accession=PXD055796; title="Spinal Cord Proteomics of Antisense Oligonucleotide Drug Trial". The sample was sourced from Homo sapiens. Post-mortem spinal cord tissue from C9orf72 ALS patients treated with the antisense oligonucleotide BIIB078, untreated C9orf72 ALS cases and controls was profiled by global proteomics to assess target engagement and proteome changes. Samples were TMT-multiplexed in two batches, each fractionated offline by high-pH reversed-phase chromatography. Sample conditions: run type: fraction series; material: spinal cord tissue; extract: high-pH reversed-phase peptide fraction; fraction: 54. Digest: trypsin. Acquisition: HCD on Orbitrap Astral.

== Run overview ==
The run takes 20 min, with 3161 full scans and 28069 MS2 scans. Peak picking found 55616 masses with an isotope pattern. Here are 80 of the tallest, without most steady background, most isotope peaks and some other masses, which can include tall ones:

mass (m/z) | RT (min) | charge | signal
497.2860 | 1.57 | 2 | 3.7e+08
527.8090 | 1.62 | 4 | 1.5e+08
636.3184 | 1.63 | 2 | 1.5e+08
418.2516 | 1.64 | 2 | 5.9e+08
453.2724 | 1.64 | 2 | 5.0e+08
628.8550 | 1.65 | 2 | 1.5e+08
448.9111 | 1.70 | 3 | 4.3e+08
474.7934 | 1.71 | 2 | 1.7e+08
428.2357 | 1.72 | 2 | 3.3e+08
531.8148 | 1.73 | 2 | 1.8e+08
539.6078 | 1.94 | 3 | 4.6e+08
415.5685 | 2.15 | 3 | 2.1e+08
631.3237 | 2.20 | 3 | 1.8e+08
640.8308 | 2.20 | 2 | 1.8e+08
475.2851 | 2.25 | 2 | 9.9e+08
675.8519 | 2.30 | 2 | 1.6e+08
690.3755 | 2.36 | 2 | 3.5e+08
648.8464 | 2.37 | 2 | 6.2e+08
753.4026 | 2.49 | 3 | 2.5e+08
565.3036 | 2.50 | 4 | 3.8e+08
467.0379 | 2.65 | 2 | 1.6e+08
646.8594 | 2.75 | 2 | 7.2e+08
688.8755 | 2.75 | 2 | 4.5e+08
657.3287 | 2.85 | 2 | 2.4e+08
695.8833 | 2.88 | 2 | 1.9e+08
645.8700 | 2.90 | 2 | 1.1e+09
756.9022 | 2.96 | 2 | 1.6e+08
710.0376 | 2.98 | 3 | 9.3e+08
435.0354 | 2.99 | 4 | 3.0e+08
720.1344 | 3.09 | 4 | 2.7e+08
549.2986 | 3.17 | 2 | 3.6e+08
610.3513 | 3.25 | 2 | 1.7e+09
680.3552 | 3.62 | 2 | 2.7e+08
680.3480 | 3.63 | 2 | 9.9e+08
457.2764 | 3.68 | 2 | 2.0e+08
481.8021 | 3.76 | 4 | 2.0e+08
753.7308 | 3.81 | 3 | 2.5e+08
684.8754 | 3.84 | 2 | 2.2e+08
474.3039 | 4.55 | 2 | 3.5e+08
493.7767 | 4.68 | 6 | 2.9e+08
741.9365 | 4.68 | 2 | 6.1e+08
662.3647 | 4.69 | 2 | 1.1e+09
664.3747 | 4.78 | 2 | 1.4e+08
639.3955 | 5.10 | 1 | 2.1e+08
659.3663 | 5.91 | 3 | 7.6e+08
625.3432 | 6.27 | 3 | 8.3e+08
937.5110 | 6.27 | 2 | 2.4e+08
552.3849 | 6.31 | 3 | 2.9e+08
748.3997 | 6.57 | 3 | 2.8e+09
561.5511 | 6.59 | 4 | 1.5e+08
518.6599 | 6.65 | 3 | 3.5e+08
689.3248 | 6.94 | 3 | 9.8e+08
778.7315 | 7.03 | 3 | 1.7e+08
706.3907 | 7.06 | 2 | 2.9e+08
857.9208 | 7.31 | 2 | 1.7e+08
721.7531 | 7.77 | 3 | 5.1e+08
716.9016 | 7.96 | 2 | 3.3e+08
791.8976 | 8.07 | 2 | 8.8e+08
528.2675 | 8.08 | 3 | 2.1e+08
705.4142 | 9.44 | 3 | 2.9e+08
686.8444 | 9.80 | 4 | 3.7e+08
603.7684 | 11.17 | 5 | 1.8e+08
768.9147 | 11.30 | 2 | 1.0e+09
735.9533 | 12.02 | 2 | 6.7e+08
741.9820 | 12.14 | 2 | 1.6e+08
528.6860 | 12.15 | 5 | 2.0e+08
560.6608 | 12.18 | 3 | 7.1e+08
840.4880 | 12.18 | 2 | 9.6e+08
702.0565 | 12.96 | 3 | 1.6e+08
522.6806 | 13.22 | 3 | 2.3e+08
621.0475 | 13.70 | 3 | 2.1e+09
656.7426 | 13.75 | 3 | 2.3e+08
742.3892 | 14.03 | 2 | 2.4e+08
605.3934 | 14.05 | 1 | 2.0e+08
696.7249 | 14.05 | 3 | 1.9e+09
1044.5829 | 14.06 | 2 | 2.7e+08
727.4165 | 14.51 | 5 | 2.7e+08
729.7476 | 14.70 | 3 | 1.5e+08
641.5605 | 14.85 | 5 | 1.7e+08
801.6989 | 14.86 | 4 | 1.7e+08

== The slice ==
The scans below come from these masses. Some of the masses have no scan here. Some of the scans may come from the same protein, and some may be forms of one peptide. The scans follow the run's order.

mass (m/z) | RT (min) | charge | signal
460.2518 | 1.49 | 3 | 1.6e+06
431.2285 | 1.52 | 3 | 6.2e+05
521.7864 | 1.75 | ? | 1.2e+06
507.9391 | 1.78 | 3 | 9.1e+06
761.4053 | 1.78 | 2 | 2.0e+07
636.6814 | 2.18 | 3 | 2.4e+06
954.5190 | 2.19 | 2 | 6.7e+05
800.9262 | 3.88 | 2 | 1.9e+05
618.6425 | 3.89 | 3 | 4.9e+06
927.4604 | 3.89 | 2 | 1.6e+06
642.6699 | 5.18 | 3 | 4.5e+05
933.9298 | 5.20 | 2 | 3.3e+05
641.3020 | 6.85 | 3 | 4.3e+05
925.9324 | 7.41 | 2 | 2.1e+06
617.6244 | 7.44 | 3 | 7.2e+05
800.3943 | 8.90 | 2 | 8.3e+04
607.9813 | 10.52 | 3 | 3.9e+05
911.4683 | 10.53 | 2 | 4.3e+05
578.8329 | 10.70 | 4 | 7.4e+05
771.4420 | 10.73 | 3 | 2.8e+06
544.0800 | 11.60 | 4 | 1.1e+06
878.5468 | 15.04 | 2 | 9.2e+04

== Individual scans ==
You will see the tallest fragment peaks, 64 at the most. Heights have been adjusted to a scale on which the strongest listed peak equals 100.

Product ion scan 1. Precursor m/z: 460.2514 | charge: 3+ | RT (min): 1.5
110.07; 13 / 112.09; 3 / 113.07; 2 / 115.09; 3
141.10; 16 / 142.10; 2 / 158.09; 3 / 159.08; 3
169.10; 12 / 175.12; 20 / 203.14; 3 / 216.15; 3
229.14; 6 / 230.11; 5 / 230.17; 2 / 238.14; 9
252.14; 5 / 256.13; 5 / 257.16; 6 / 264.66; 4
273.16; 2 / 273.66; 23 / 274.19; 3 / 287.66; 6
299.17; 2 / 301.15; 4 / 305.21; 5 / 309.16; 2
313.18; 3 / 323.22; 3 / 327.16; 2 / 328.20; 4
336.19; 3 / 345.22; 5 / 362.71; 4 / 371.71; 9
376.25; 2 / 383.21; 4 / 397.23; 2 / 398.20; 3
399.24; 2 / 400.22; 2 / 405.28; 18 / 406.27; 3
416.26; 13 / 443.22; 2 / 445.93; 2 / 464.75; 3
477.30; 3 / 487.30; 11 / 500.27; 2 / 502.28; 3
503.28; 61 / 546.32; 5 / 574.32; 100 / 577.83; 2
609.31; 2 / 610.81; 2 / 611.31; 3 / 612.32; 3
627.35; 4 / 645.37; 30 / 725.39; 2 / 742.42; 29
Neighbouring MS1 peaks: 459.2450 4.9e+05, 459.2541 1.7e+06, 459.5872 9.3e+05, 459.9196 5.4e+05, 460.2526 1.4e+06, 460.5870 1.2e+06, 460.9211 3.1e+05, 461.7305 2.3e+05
Peptide call: no confident match

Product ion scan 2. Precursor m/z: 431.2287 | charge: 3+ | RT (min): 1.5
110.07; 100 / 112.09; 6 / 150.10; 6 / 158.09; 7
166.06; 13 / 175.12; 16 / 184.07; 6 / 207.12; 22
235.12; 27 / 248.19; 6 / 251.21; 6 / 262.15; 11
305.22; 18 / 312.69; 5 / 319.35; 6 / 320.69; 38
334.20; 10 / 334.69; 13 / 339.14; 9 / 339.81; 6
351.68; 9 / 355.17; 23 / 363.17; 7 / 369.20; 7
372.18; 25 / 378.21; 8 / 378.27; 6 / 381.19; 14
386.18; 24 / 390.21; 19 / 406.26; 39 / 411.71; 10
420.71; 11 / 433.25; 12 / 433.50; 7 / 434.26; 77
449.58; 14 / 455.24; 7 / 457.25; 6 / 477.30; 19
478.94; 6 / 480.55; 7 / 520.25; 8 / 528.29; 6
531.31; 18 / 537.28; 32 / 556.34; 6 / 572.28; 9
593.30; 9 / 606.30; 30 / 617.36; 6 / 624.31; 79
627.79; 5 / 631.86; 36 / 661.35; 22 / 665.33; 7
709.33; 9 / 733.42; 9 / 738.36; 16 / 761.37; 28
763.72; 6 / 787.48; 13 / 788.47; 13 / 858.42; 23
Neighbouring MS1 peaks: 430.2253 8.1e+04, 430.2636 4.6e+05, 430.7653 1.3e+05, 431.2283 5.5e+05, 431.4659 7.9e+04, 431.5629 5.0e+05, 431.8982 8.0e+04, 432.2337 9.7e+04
Peptide call: (+304.21)-EPHSFQSR 0.99
Identified fragments: imm H at 110.07; y(5)+ at 624.31; b(1)+ at 434.26; a(1)+ at 406.26; y(4)+ at 537.28; y(5)-H2O+ at 606.30; y(6)+ at 761.37; int PH at 235.12; y(6)-H2O++ at 372.18; y(7)+ at 858.42; int PH-CO at 207.12; y(3)+ at 390.21; b(2)+ at 531.31; intact tag at 305.22; y(1)+ at 175.12; y(6)++ at 381.19; b(3)++ at 334.69; y(2)+ at 262.15; y(7)-H2O++ at 420.71; b(4)++ at 378.21; y(4)-NH3+ at 520.25; y(1)-NH3+ at 158.09; int SFQ at 363.17; b(4)-H2O++ at 369.20; imm R-NH3 at 112.09

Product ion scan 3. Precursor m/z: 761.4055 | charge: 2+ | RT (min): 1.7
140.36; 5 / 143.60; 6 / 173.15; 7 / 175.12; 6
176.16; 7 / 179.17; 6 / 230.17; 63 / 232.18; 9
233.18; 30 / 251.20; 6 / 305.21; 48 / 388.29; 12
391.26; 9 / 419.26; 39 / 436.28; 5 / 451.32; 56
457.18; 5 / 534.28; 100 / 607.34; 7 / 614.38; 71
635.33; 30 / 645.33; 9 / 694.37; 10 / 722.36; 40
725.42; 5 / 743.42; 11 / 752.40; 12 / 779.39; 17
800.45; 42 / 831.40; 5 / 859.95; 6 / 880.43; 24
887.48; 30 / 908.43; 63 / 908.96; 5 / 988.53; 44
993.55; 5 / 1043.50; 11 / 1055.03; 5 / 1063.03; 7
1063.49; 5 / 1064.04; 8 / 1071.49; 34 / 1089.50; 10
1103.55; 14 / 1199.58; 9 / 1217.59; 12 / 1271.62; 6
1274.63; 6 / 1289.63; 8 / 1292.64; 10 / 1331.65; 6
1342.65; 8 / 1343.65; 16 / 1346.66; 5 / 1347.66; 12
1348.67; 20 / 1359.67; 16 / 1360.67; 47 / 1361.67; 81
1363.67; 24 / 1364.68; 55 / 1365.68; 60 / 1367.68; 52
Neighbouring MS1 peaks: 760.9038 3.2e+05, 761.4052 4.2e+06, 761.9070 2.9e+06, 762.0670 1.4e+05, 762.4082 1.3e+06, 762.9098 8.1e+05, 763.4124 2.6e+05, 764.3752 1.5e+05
Peptide call: (+304.21)-NDTSGEYK(+304.21) 0.99
Identified fragments: b(2)+ at 534.28; y(2)+ at 614.38; b(6)+ at 908.43; y(1)+ at 451.32; intact tag at 305.21; y(6)+ at 988.53; y(4)+ at 800.45; b(4)+ at 722.36; b(1)+ at 419.26; b(7)+ at 1071.49; y(5)+ at 887.48; b(3)+ at 635.33; a(6)+ at 880.43; b(5)+ at 779.39; y(7)+ at 1103.55; parent-H2O++ at 752.40; y(3)+ at 743.42; a(7)+ at 1043.50; a(4)+ at 694.37; a(1)+ at 391.26; a(3)+ at 607.34; y(3)-H2O+ at 725.42

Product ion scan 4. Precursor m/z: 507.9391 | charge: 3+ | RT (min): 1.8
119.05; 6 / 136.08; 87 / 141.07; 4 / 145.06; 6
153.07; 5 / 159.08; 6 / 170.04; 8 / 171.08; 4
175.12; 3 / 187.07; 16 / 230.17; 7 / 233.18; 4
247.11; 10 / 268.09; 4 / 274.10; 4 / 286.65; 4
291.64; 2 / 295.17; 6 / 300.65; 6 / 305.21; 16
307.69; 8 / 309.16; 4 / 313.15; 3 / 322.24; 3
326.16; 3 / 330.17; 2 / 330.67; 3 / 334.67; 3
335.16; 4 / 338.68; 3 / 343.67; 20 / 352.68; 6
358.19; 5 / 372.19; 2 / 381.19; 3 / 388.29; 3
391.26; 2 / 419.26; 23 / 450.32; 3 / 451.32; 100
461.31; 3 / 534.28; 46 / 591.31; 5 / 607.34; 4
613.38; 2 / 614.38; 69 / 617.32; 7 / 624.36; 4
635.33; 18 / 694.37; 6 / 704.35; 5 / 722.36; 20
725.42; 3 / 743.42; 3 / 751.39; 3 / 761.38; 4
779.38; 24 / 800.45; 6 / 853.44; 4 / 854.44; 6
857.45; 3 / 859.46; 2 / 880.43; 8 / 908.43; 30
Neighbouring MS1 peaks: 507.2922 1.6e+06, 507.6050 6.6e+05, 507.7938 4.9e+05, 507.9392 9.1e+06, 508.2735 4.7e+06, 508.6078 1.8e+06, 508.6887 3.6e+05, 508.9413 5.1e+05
The same neutral mass as scan 3, in a different charge state and at about the same time. The peaks in common include that scan's b(3)+, b(4)+, b(5)+, b(6)+, y(1)+, y(2)+, y(3)+ and y(4)+.
Peptide call: (+304.21)-NDTSGEYK(+304.21) 0.99
Identified fragments: y(1)+ at 451.32; imm Y at 136.08; y(2)+ at 614.38; b(2)+ at 534.28; b(6)+ at 908.43; b(5)+ at 779.38; b(1)+ at 419.26; b(4)+ at 722.36; b(3)+ at 635.33; intact tag at 305.21; int GE at 187.07; a(6)+ at 880.43; y(2)++ at 307.69; b(3)-H2O+ at 617.32; int SG at 145.06; y(4)+ at 800.45; a(4)+ at 694.37; int GE-CO at 159.08; b(4)-H2O+ at 704.35; int SGE at 274.10; a(3)+ at 607.34; b(5)-H2O+ at 761.38; y(3)+ at 743.42; a(5)+ at 751.39; y(3)-H2O+ at 725.42; a(1)+ at 391.26

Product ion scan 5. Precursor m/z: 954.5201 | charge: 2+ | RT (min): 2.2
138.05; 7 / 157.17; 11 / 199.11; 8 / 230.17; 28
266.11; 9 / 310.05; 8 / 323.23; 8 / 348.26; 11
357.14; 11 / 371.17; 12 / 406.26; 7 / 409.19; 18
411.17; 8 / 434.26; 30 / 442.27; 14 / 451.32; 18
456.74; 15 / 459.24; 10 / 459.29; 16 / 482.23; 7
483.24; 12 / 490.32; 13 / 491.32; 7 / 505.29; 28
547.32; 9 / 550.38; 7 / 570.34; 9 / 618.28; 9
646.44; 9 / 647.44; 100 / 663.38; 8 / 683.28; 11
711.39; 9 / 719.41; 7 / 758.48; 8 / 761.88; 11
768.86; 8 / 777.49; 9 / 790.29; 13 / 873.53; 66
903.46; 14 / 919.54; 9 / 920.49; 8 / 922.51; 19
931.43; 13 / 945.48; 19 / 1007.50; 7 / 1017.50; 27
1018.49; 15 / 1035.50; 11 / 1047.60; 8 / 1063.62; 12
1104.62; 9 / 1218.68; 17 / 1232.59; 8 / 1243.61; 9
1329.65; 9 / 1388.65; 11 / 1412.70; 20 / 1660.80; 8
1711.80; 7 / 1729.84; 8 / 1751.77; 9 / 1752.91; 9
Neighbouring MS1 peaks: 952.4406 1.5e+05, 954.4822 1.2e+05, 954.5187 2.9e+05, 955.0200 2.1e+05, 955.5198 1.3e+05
Peptide call: (+304.21)-EANANGSSPEPVK(+304.21) 0.99
Identified fragments: y(3)+ at 647.44; y(5)+ at 873.53; b(1)+ at 434.26; b(2)+ at 505.29; b(8)-H2O+ at 1017.50; y(1)+ at 451.32; b(8)-NH3+ at 1018.49; b(7)-NH3+ at 931.43; int ANAN at 371.17; b(8)+ at 1035.50; y(8)+ at 1104.62; y(7)+ at 1047.60; y(4)-H2O+ at 758.48; a(1)+ at 406.26; y(2)+ at 550.38

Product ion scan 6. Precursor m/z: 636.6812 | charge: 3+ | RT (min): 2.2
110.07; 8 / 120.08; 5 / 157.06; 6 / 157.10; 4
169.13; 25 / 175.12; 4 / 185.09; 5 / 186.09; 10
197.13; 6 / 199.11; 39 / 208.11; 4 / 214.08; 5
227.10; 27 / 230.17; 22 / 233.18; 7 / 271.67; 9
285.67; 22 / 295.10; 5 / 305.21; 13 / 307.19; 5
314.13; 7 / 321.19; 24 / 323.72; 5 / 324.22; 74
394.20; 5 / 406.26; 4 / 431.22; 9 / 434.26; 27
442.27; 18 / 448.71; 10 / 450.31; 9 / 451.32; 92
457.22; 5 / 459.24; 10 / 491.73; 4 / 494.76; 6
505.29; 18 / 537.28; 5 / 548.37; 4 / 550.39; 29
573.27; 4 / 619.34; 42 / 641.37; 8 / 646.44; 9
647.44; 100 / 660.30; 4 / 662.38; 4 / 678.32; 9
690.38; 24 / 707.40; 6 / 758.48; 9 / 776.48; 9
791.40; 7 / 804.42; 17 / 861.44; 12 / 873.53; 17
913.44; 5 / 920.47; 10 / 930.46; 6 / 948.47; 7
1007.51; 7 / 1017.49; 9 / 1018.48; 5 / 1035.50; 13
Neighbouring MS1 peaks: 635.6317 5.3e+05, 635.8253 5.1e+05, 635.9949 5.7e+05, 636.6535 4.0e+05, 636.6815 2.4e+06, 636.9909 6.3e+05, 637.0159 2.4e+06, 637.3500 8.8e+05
The same neutral mass as scan 5, at another charge and at about the same time. The peaks in common include scan 5's b(1)+, b(2)+, b(8)+, y(1)+, y(2)+, y(3)+ and y(5)+.
Peptide call: (+304.21)-EANANGSSPEPVK(+304.21) 0.99
Identified fragments: y(3)+ at 647.44; y(1)+ at 451.32; y(3)++ at 324.22; b(3)+ at 619.34; int PE-CO at 199.11; y(2)+ at 550.39; int PE at 227.10; b(1)+ at 434.26; int PV-CO at 169.13; b(4)+ at 690.38; b(2)+ at 505.29; y(5)+ at 873.53; b(5)+ at 804.42; intact tag at 305.21; b(8)+ at 1035.50; b(6)+ at 861.44; a(7)+ at 920.47; int AN at 186.09; y(4)+ at 776.48; b(8)-H2O+ at 1017.49; y(4)-H2O+ at 758.48; b(7)+ at 948.47; a(8)+ at 1007.51; int SPE at 314.13; int PV at 197.13; b(7)-H2O+ at 930.46; b(8)-NH3+ at 1018.48; int SP at 185.09; a(1)+ at 406.26; int SP-CO at 157.10; a(4)+ at 662.38

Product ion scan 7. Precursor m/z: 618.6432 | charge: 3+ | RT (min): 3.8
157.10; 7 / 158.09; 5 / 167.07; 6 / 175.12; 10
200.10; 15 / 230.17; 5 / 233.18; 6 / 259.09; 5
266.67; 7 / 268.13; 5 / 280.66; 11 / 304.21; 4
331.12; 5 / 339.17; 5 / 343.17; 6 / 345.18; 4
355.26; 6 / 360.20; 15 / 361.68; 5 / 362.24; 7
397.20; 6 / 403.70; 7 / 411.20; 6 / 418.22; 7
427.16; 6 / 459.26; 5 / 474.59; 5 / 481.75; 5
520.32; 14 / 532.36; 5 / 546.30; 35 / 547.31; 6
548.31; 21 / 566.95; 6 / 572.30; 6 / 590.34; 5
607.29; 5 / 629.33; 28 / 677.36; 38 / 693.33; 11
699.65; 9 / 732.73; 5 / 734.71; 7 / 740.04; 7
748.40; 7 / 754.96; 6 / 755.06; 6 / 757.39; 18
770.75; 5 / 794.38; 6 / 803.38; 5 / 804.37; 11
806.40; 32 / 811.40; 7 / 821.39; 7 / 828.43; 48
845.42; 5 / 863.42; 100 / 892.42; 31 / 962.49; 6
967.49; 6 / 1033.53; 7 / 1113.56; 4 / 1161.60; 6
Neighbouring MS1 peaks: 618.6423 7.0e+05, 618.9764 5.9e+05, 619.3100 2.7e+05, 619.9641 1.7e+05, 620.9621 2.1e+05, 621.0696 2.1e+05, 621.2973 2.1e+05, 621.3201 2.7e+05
Peptide call: (+304.21)-GWEEGVAQM(+15.99)SVGQR 0.99
Identified fragments: b(5)+ at 863.42; y(8)-CH4SO+ at 828.43; b(3)+ at 677.36; y(5)+ at 546.30; b(4)+ at 806.40; y(8)+ at 892.42; y(6)-CH4SO+ at 629.33; b(2)+ at 548.31; y(7)-CH4SO+ at 757.39; int AQ at 200.10; y(3)+ at 360.20; a(2)+ at 520.32; y(6)+ at 693.33; y(7)-NH3+ at 804.37; y(1)+ at 175.12; b(1)+ at 362.24; int GV at 157.10; y(7)+ at 821.39; b(7)+ at 1033.53; y(3)-NH3+ at 343.17; y(7)++ at 411.20; b(8)+ at 1161.60; b(6)+ at 962.49; int EE at 259.09; y(7)-H2O+ at 803.38; y(1)-NH3+ at 158.09; y(4)+ at 459.26; b(5)-H2O+ at 845.42; y(11)-CH4SO+ at 1113.56

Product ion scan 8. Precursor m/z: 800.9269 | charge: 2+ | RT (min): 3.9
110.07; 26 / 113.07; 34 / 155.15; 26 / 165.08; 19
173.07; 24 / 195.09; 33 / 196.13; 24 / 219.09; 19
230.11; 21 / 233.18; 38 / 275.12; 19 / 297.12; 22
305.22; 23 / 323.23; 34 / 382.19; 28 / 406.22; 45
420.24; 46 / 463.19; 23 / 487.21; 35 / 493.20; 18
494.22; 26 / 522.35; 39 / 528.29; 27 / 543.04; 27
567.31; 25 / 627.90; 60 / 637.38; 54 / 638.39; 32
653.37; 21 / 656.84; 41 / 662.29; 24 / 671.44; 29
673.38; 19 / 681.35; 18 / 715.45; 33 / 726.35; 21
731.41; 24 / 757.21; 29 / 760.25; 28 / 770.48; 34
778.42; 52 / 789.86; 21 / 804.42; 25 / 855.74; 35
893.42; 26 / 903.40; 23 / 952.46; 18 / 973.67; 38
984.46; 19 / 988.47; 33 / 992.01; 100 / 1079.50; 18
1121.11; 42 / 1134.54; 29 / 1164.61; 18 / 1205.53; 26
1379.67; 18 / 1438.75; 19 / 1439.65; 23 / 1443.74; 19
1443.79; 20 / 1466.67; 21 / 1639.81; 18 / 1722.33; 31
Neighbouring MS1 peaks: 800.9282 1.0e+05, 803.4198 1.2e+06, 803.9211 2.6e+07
Peptide call: (+304.21)-DFNPDADAK(+304.21) 0.99
Identified fragments: y(3)+ at 637.38; b(4)+ at 778.42; b(1)+ at 420.24; y(2)+ at 522.35; b(5)+ at 893.42; b(2)+ at 567.31; intact tag at 305.22; a(3)+ at 653.37; b(3)+ at 681.35; b(7)+ at 1079.50

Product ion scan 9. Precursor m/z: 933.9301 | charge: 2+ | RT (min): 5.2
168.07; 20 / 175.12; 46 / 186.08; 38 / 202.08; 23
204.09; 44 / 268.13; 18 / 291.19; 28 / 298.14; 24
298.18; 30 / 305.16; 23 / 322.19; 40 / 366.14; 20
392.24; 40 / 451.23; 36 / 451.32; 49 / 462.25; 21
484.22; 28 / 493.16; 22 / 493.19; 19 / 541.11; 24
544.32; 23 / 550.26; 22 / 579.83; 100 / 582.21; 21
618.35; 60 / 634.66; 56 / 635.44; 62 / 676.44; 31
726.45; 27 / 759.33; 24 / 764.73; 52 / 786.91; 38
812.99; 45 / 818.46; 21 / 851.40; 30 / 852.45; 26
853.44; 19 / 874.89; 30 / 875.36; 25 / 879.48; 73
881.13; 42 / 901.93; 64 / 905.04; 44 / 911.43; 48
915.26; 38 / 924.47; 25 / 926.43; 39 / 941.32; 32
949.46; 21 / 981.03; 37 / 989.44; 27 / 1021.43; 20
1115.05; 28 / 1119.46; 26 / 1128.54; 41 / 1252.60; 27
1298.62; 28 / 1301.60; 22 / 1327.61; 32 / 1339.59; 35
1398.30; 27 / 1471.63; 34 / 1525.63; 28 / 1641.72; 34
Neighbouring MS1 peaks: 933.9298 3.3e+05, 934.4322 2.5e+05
Peptide call: (+304.21)-DM(+15.99)SISNTTMDEFR 0.75; else (+304.21)-DMSISNTTM(+15.99)DEFR 0.15
Same sequence; the site is what is uncertain.
Identified fragments, assuming the first: parent-CH4SO++ at 901.93; y(1)+ at 175.12; y(2)+ at 322.19; a(1)+ at 392.24; y(3)+ at 451.23; y(2)-NH3+ at 305.16; b(9)+ at 1301.60

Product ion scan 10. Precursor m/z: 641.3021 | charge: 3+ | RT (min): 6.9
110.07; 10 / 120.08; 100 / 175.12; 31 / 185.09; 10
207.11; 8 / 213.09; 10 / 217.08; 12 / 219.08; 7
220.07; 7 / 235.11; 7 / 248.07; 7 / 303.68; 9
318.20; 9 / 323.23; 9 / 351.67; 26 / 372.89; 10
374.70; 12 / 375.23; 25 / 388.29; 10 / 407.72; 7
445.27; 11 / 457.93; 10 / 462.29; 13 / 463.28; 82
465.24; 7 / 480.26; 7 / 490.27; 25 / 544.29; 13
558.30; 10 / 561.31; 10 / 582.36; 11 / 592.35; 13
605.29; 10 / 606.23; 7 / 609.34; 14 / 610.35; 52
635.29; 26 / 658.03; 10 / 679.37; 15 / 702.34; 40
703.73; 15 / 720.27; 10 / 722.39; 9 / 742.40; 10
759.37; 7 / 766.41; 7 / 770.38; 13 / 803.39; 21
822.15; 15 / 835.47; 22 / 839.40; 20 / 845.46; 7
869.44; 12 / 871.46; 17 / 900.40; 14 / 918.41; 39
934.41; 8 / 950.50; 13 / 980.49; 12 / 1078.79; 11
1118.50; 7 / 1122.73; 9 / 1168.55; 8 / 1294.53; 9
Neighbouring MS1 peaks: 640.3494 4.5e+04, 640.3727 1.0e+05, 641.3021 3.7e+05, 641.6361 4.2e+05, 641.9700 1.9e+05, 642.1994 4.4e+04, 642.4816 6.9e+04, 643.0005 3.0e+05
Peptide call: (+304.21)-GTFC(+57.02)SFDTPDDSIR 0.99
Identified fragments: imm F at 120.08; b(2)+ at 463.28; b(3)+ at 610.35; y(6)+ at 702.34; y(8)+ at 918.41; y(1)+ at 175.12; y(6)++ at 351.67; parent-H2O+++ at 635.29; y(4)+ at 490.27; y(3)+ at 375.23; y(7)+ at 803.39; b(5)-H2O+ at 839.40; y(8)-H2O+ at 900.40; b(3)-H2O+ at 592.35; b(4)+ at 770.38; int DT at 217.08; b(2)-H2O+ at 445.27; a(3)+ at 582.36; y(5)+ at 605.29; y(11)-H2O+ at 1294.53; int SF-CO at 207.11; int C(+57.02)S-CO at 220.07; int C(+57.02)S at 248.07; int SF at 235.11

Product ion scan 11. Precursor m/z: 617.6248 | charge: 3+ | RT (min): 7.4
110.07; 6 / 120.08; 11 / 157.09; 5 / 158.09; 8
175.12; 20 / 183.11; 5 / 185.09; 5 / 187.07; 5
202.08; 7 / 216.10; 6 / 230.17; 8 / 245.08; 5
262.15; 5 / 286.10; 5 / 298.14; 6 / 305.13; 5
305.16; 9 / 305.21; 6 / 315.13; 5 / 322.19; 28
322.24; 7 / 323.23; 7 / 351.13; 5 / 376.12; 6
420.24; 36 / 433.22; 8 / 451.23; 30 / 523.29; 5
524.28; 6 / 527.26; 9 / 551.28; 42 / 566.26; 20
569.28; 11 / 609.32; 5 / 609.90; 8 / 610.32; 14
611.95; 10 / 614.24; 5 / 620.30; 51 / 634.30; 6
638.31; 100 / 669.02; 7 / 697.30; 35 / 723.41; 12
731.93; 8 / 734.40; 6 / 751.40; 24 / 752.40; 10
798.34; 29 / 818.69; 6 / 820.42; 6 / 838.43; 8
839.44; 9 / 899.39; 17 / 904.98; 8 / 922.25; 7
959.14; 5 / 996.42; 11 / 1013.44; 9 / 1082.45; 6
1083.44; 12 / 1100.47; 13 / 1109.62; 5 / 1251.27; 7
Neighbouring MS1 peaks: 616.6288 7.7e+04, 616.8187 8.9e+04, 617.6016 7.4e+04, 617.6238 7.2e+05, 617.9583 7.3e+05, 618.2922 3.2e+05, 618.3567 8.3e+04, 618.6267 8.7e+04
Peptide call: (+304.21)-DMSISNTTMDEFR 0.99
Identified fragments: b(3)+ at 638.31; b(3)-H2O+ at 620.30; b(2)+ at 551.28; b(1)+ at 420.24; y(5)+ at 697.30; y(3)+ at 451.23; y(6)+ at 798.34; y(2)+ at 322.19; b(4)+ at 751.40; y(4)+ at 566.26; y(1)+ at 175.12; y(7)+ at 899.39; a(3)+ at 610.32; y(9)+ at 1100.47; y(9)-NH3+ at 1083.44; a(4)+ at 723.41; y(8)-NH3+ at 996.42; imm F at 120.08; parent-NH3+++ at 611.95; y(2)-NH3+ at 305.16; y(8)+ at 1013.44; b(5)+ at 838.43; y(1)-NH3+ at 158.09; y(3)-H2O+ at 433.22; int SN at 202.08; int MDE at 376.12; b(5)-H2O+ at 820.42; int NT at 216.10; y(9)-H2O+ at 1082.45; intact tag at 305.21; a(2)+ at 523.29; int DE at 245.08

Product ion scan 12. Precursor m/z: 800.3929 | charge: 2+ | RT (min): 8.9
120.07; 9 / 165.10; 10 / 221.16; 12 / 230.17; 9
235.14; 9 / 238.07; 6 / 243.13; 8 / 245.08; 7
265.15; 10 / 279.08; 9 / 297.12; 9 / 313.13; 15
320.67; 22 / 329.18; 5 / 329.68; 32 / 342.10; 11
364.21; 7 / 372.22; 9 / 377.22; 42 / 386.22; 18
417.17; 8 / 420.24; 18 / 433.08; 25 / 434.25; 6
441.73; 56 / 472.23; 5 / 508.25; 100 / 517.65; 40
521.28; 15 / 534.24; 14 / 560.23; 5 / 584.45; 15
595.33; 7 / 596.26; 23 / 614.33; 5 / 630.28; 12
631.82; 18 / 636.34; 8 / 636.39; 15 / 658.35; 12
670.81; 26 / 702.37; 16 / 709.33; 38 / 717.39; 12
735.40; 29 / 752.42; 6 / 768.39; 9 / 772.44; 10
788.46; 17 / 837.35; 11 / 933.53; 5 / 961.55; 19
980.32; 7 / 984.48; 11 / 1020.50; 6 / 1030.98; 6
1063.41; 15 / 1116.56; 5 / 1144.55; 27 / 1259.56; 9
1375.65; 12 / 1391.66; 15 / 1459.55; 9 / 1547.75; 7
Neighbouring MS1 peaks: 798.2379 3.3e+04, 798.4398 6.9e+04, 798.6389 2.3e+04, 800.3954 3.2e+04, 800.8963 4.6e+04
Peptide call: unassigned

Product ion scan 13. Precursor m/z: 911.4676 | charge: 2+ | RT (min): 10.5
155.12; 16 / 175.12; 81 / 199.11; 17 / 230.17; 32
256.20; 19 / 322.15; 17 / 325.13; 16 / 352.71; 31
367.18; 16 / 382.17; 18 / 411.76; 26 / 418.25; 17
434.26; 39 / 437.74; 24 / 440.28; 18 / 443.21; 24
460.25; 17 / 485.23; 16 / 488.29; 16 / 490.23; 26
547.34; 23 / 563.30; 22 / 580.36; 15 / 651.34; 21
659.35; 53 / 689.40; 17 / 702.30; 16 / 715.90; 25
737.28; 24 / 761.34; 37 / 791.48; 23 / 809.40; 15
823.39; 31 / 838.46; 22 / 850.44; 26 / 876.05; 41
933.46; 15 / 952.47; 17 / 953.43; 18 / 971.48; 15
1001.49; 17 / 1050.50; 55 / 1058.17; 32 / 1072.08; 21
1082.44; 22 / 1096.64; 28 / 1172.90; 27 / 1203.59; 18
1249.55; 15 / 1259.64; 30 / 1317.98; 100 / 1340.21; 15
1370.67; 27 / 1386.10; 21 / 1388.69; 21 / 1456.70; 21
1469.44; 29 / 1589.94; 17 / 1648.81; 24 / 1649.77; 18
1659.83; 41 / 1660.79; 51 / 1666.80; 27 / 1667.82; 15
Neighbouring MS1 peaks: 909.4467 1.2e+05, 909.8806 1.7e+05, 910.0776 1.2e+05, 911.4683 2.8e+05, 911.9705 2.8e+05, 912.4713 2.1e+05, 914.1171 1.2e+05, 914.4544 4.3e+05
Peptide call: (+304.21)-EEWTEAIQAVADR 0.99
Identified fragments: y(1)+ at 175.12; b(6)+ at 1050.50; y(6)+ at 659.35; b(1)+ at 434.26; y(11)+ at 1259.64; y(12)-H2O+ at 1370.67; b(4)+ at 850.44; b(2)+ at 563.30; y(12)+ at 1388.69; y(4)+ at 460.25

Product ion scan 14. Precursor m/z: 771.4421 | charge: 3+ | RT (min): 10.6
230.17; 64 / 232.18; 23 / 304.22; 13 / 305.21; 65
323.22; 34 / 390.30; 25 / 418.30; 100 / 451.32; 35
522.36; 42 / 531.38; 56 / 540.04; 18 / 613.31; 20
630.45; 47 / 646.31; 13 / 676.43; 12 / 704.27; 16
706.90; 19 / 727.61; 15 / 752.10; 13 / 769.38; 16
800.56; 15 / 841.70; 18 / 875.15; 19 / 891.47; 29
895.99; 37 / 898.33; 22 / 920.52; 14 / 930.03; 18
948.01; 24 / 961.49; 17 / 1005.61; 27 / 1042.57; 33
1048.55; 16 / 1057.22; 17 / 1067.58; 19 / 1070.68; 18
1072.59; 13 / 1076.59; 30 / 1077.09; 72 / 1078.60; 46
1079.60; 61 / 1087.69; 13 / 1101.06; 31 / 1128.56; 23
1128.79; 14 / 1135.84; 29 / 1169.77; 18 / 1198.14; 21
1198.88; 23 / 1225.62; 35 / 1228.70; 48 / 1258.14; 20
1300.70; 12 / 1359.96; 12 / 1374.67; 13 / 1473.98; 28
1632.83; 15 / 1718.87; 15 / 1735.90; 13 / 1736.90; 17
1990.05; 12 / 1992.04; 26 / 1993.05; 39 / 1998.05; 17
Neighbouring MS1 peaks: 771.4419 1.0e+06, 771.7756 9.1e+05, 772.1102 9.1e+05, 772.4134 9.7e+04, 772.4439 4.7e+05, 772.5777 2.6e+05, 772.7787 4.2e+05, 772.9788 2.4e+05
Peptide call: (+304.21)-LIVGLMRPPAYC(+57.02)DAK(+304.21) 0.99
Identified fragments: b(1)+ at 418.30; intact tag at 305.21; b(2)+ at 531.38; b(3)+ at 630.45; y(2)+ at 522.36; b(13)++ at 895.99; y(1)+ at 451.32; y(8)+ at 1225.62; y(13)++ at 891.47; a(1)+ at 390.30; y(14)++ at 948.01; y(7)+ at 1128.56; y(8)++ at 613.31; b(7)-NH3+ at 1070.68; int PPAYC(+57.02)D at 704.27; b(5)+ at 800.56; b(7)+ at 1087.69

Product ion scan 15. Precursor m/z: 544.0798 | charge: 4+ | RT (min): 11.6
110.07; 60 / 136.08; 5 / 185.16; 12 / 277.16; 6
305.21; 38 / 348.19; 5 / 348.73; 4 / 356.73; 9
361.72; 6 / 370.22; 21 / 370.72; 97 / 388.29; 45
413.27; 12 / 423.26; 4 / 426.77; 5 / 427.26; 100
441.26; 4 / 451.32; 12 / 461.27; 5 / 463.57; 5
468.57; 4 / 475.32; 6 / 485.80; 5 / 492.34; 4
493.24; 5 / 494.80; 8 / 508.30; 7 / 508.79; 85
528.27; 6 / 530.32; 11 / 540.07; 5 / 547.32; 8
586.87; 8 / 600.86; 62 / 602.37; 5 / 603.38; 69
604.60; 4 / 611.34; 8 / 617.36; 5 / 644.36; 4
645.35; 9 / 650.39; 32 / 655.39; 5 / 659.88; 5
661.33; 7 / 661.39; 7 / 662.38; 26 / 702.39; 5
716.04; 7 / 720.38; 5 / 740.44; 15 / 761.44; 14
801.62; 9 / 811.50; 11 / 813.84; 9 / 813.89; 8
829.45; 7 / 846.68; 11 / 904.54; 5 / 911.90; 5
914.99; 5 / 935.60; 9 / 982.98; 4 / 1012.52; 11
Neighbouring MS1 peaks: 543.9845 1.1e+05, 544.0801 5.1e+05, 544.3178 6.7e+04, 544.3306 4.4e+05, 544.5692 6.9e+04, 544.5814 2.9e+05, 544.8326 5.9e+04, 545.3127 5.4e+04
Peptide call: (+304.21)-GLQHLYALVLVNN(-17.03)K(+304.21) 0.40; else (+304.21)-GLQHLYALVLVN(-17.03)NK(+304.21) 0.35
Same sequence; the site is what is uncertain.
Identified fragments, assuming the first: b(5)++ at 427.26; b(4)++ at 370.72; b(6)++ at 508.79; b(3)+ at 603.38; b(8)++ at 600.86; imm H at 110.07; intact tag at 305.21; b(9)++ at 650.39; y(3)+ at 662.38; b(4)+ at 740.44; y(4)+ at 761.44; y(1)+ at 451.32; y(3)-NH3+ at 645.35; b(2)+ at 475.32; b(4)-H2O++ at 361.72; int LYA at 348.19; int LYAL at 461.27; imm Y at 136.08; y(3)-H2O+ at 644.36

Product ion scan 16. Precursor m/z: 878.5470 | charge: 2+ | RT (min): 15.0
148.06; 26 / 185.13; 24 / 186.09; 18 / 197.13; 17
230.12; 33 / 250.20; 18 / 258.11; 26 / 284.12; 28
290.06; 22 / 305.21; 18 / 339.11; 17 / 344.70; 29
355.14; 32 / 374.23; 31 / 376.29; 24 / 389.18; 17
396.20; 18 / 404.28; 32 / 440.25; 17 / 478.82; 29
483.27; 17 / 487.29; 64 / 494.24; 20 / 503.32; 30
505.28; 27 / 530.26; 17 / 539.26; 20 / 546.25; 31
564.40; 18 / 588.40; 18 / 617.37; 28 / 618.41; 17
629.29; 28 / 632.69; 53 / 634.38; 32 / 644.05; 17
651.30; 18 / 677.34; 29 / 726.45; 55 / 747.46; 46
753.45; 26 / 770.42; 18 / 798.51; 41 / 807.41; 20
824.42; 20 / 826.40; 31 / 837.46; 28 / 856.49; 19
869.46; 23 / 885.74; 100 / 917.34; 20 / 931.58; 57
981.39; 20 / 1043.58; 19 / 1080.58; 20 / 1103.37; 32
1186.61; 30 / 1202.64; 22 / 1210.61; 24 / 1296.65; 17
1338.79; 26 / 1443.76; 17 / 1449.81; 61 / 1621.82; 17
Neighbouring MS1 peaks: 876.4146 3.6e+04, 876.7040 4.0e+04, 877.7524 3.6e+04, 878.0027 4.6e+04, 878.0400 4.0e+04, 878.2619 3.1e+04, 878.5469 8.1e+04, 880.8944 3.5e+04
Peptide call: (+304.21)-IESLIAVFQK(+304.21) 0.45
Identified fragments: b(6)+ at 931.58; y(3)+ at 726.45; b(4)+ at 747.46; b(3)+ at 634.38; y(9)+ at 1338.79

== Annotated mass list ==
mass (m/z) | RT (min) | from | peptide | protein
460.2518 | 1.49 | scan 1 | unknown | -
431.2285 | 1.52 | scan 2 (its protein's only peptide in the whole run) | (+304.21)-EPHSFQSR | MYG1 (rests on one peptide)
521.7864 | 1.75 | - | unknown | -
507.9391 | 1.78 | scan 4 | (+304.21)-NDTSGEYK(+304.21) | ANXA6
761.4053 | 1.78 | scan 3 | (+304.21)-NDTSGEYK(+304.21) | ANXA6
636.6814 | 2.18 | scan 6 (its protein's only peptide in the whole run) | (+304.21)-EANANGSSPEPVK(+304.21) | MAP7D1 (rests on one peptide)
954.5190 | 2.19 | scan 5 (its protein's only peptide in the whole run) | (+304.21)-EANANGSSPEPVK(+304.21) | MAP7D1 (rests on one peptide)
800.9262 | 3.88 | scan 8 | (+304.21)-DFNPDADAK(+304.21) | ANXA6
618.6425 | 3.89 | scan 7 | (+304.21)-GWEEGVAQM(+15.99)SVGQR | FKBP1A
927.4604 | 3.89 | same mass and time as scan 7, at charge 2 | (+304.21)-GWEEGVAQM(+15.99)SVGQR | FKBP1A
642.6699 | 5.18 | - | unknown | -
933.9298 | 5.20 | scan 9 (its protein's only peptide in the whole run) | (+304.21)-DM(+15.99)SISNTTMDEFR (site uncertain) | CUL3 (rests on one peptide)
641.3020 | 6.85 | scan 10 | (+304.21)-GTFC(+57.02)SFDTPDDSIR | ABAT
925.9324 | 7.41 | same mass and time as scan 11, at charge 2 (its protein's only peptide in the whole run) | (+304.21)-DMSISNTTMDEFR | CUL3 (rests on one peptide)
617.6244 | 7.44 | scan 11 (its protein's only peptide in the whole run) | (+304.21)-DMSISNTTMDEFR | CUL3 (rests on one peptide)
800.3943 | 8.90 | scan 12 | unknown | -
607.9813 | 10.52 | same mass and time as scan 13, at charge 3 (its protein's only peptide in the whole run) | (+304.21)-EEWTEAIQAVADR | AKT3 (rests on one peptide)
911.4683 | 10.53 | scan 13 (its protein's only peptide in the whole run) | (+304.21)-EEWTEAIQAVADR | AKT3 (rests on one peptide)
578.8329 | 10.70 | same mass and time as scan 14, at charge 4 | (+304.21)-LIVGLMRPPAYC(+57.02)DAK(+304.21) | ANXA6
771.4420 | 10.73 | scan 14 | (+304.21)-LIVGLMRPPAYC(+57.02)DAK(+304.21) | ANXA6
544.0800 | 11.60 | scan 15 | (+304.21)-GLQHLYALVLVNN(-17.03)K(+304.21) (only a guess) | BGN, if the peptide is right
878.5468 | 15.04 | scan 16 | (+304.21)-IESLIAVFQK(+304.21) (only a guess) | S100A11, if the peptide is right

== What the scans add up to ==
- Scans 3, 4, 8 and 14: 3 peptides of Annexin A6 (ANXA6, P08133). These scans cover residues 85-99, 307-314 and 362-370 of its 673 residues.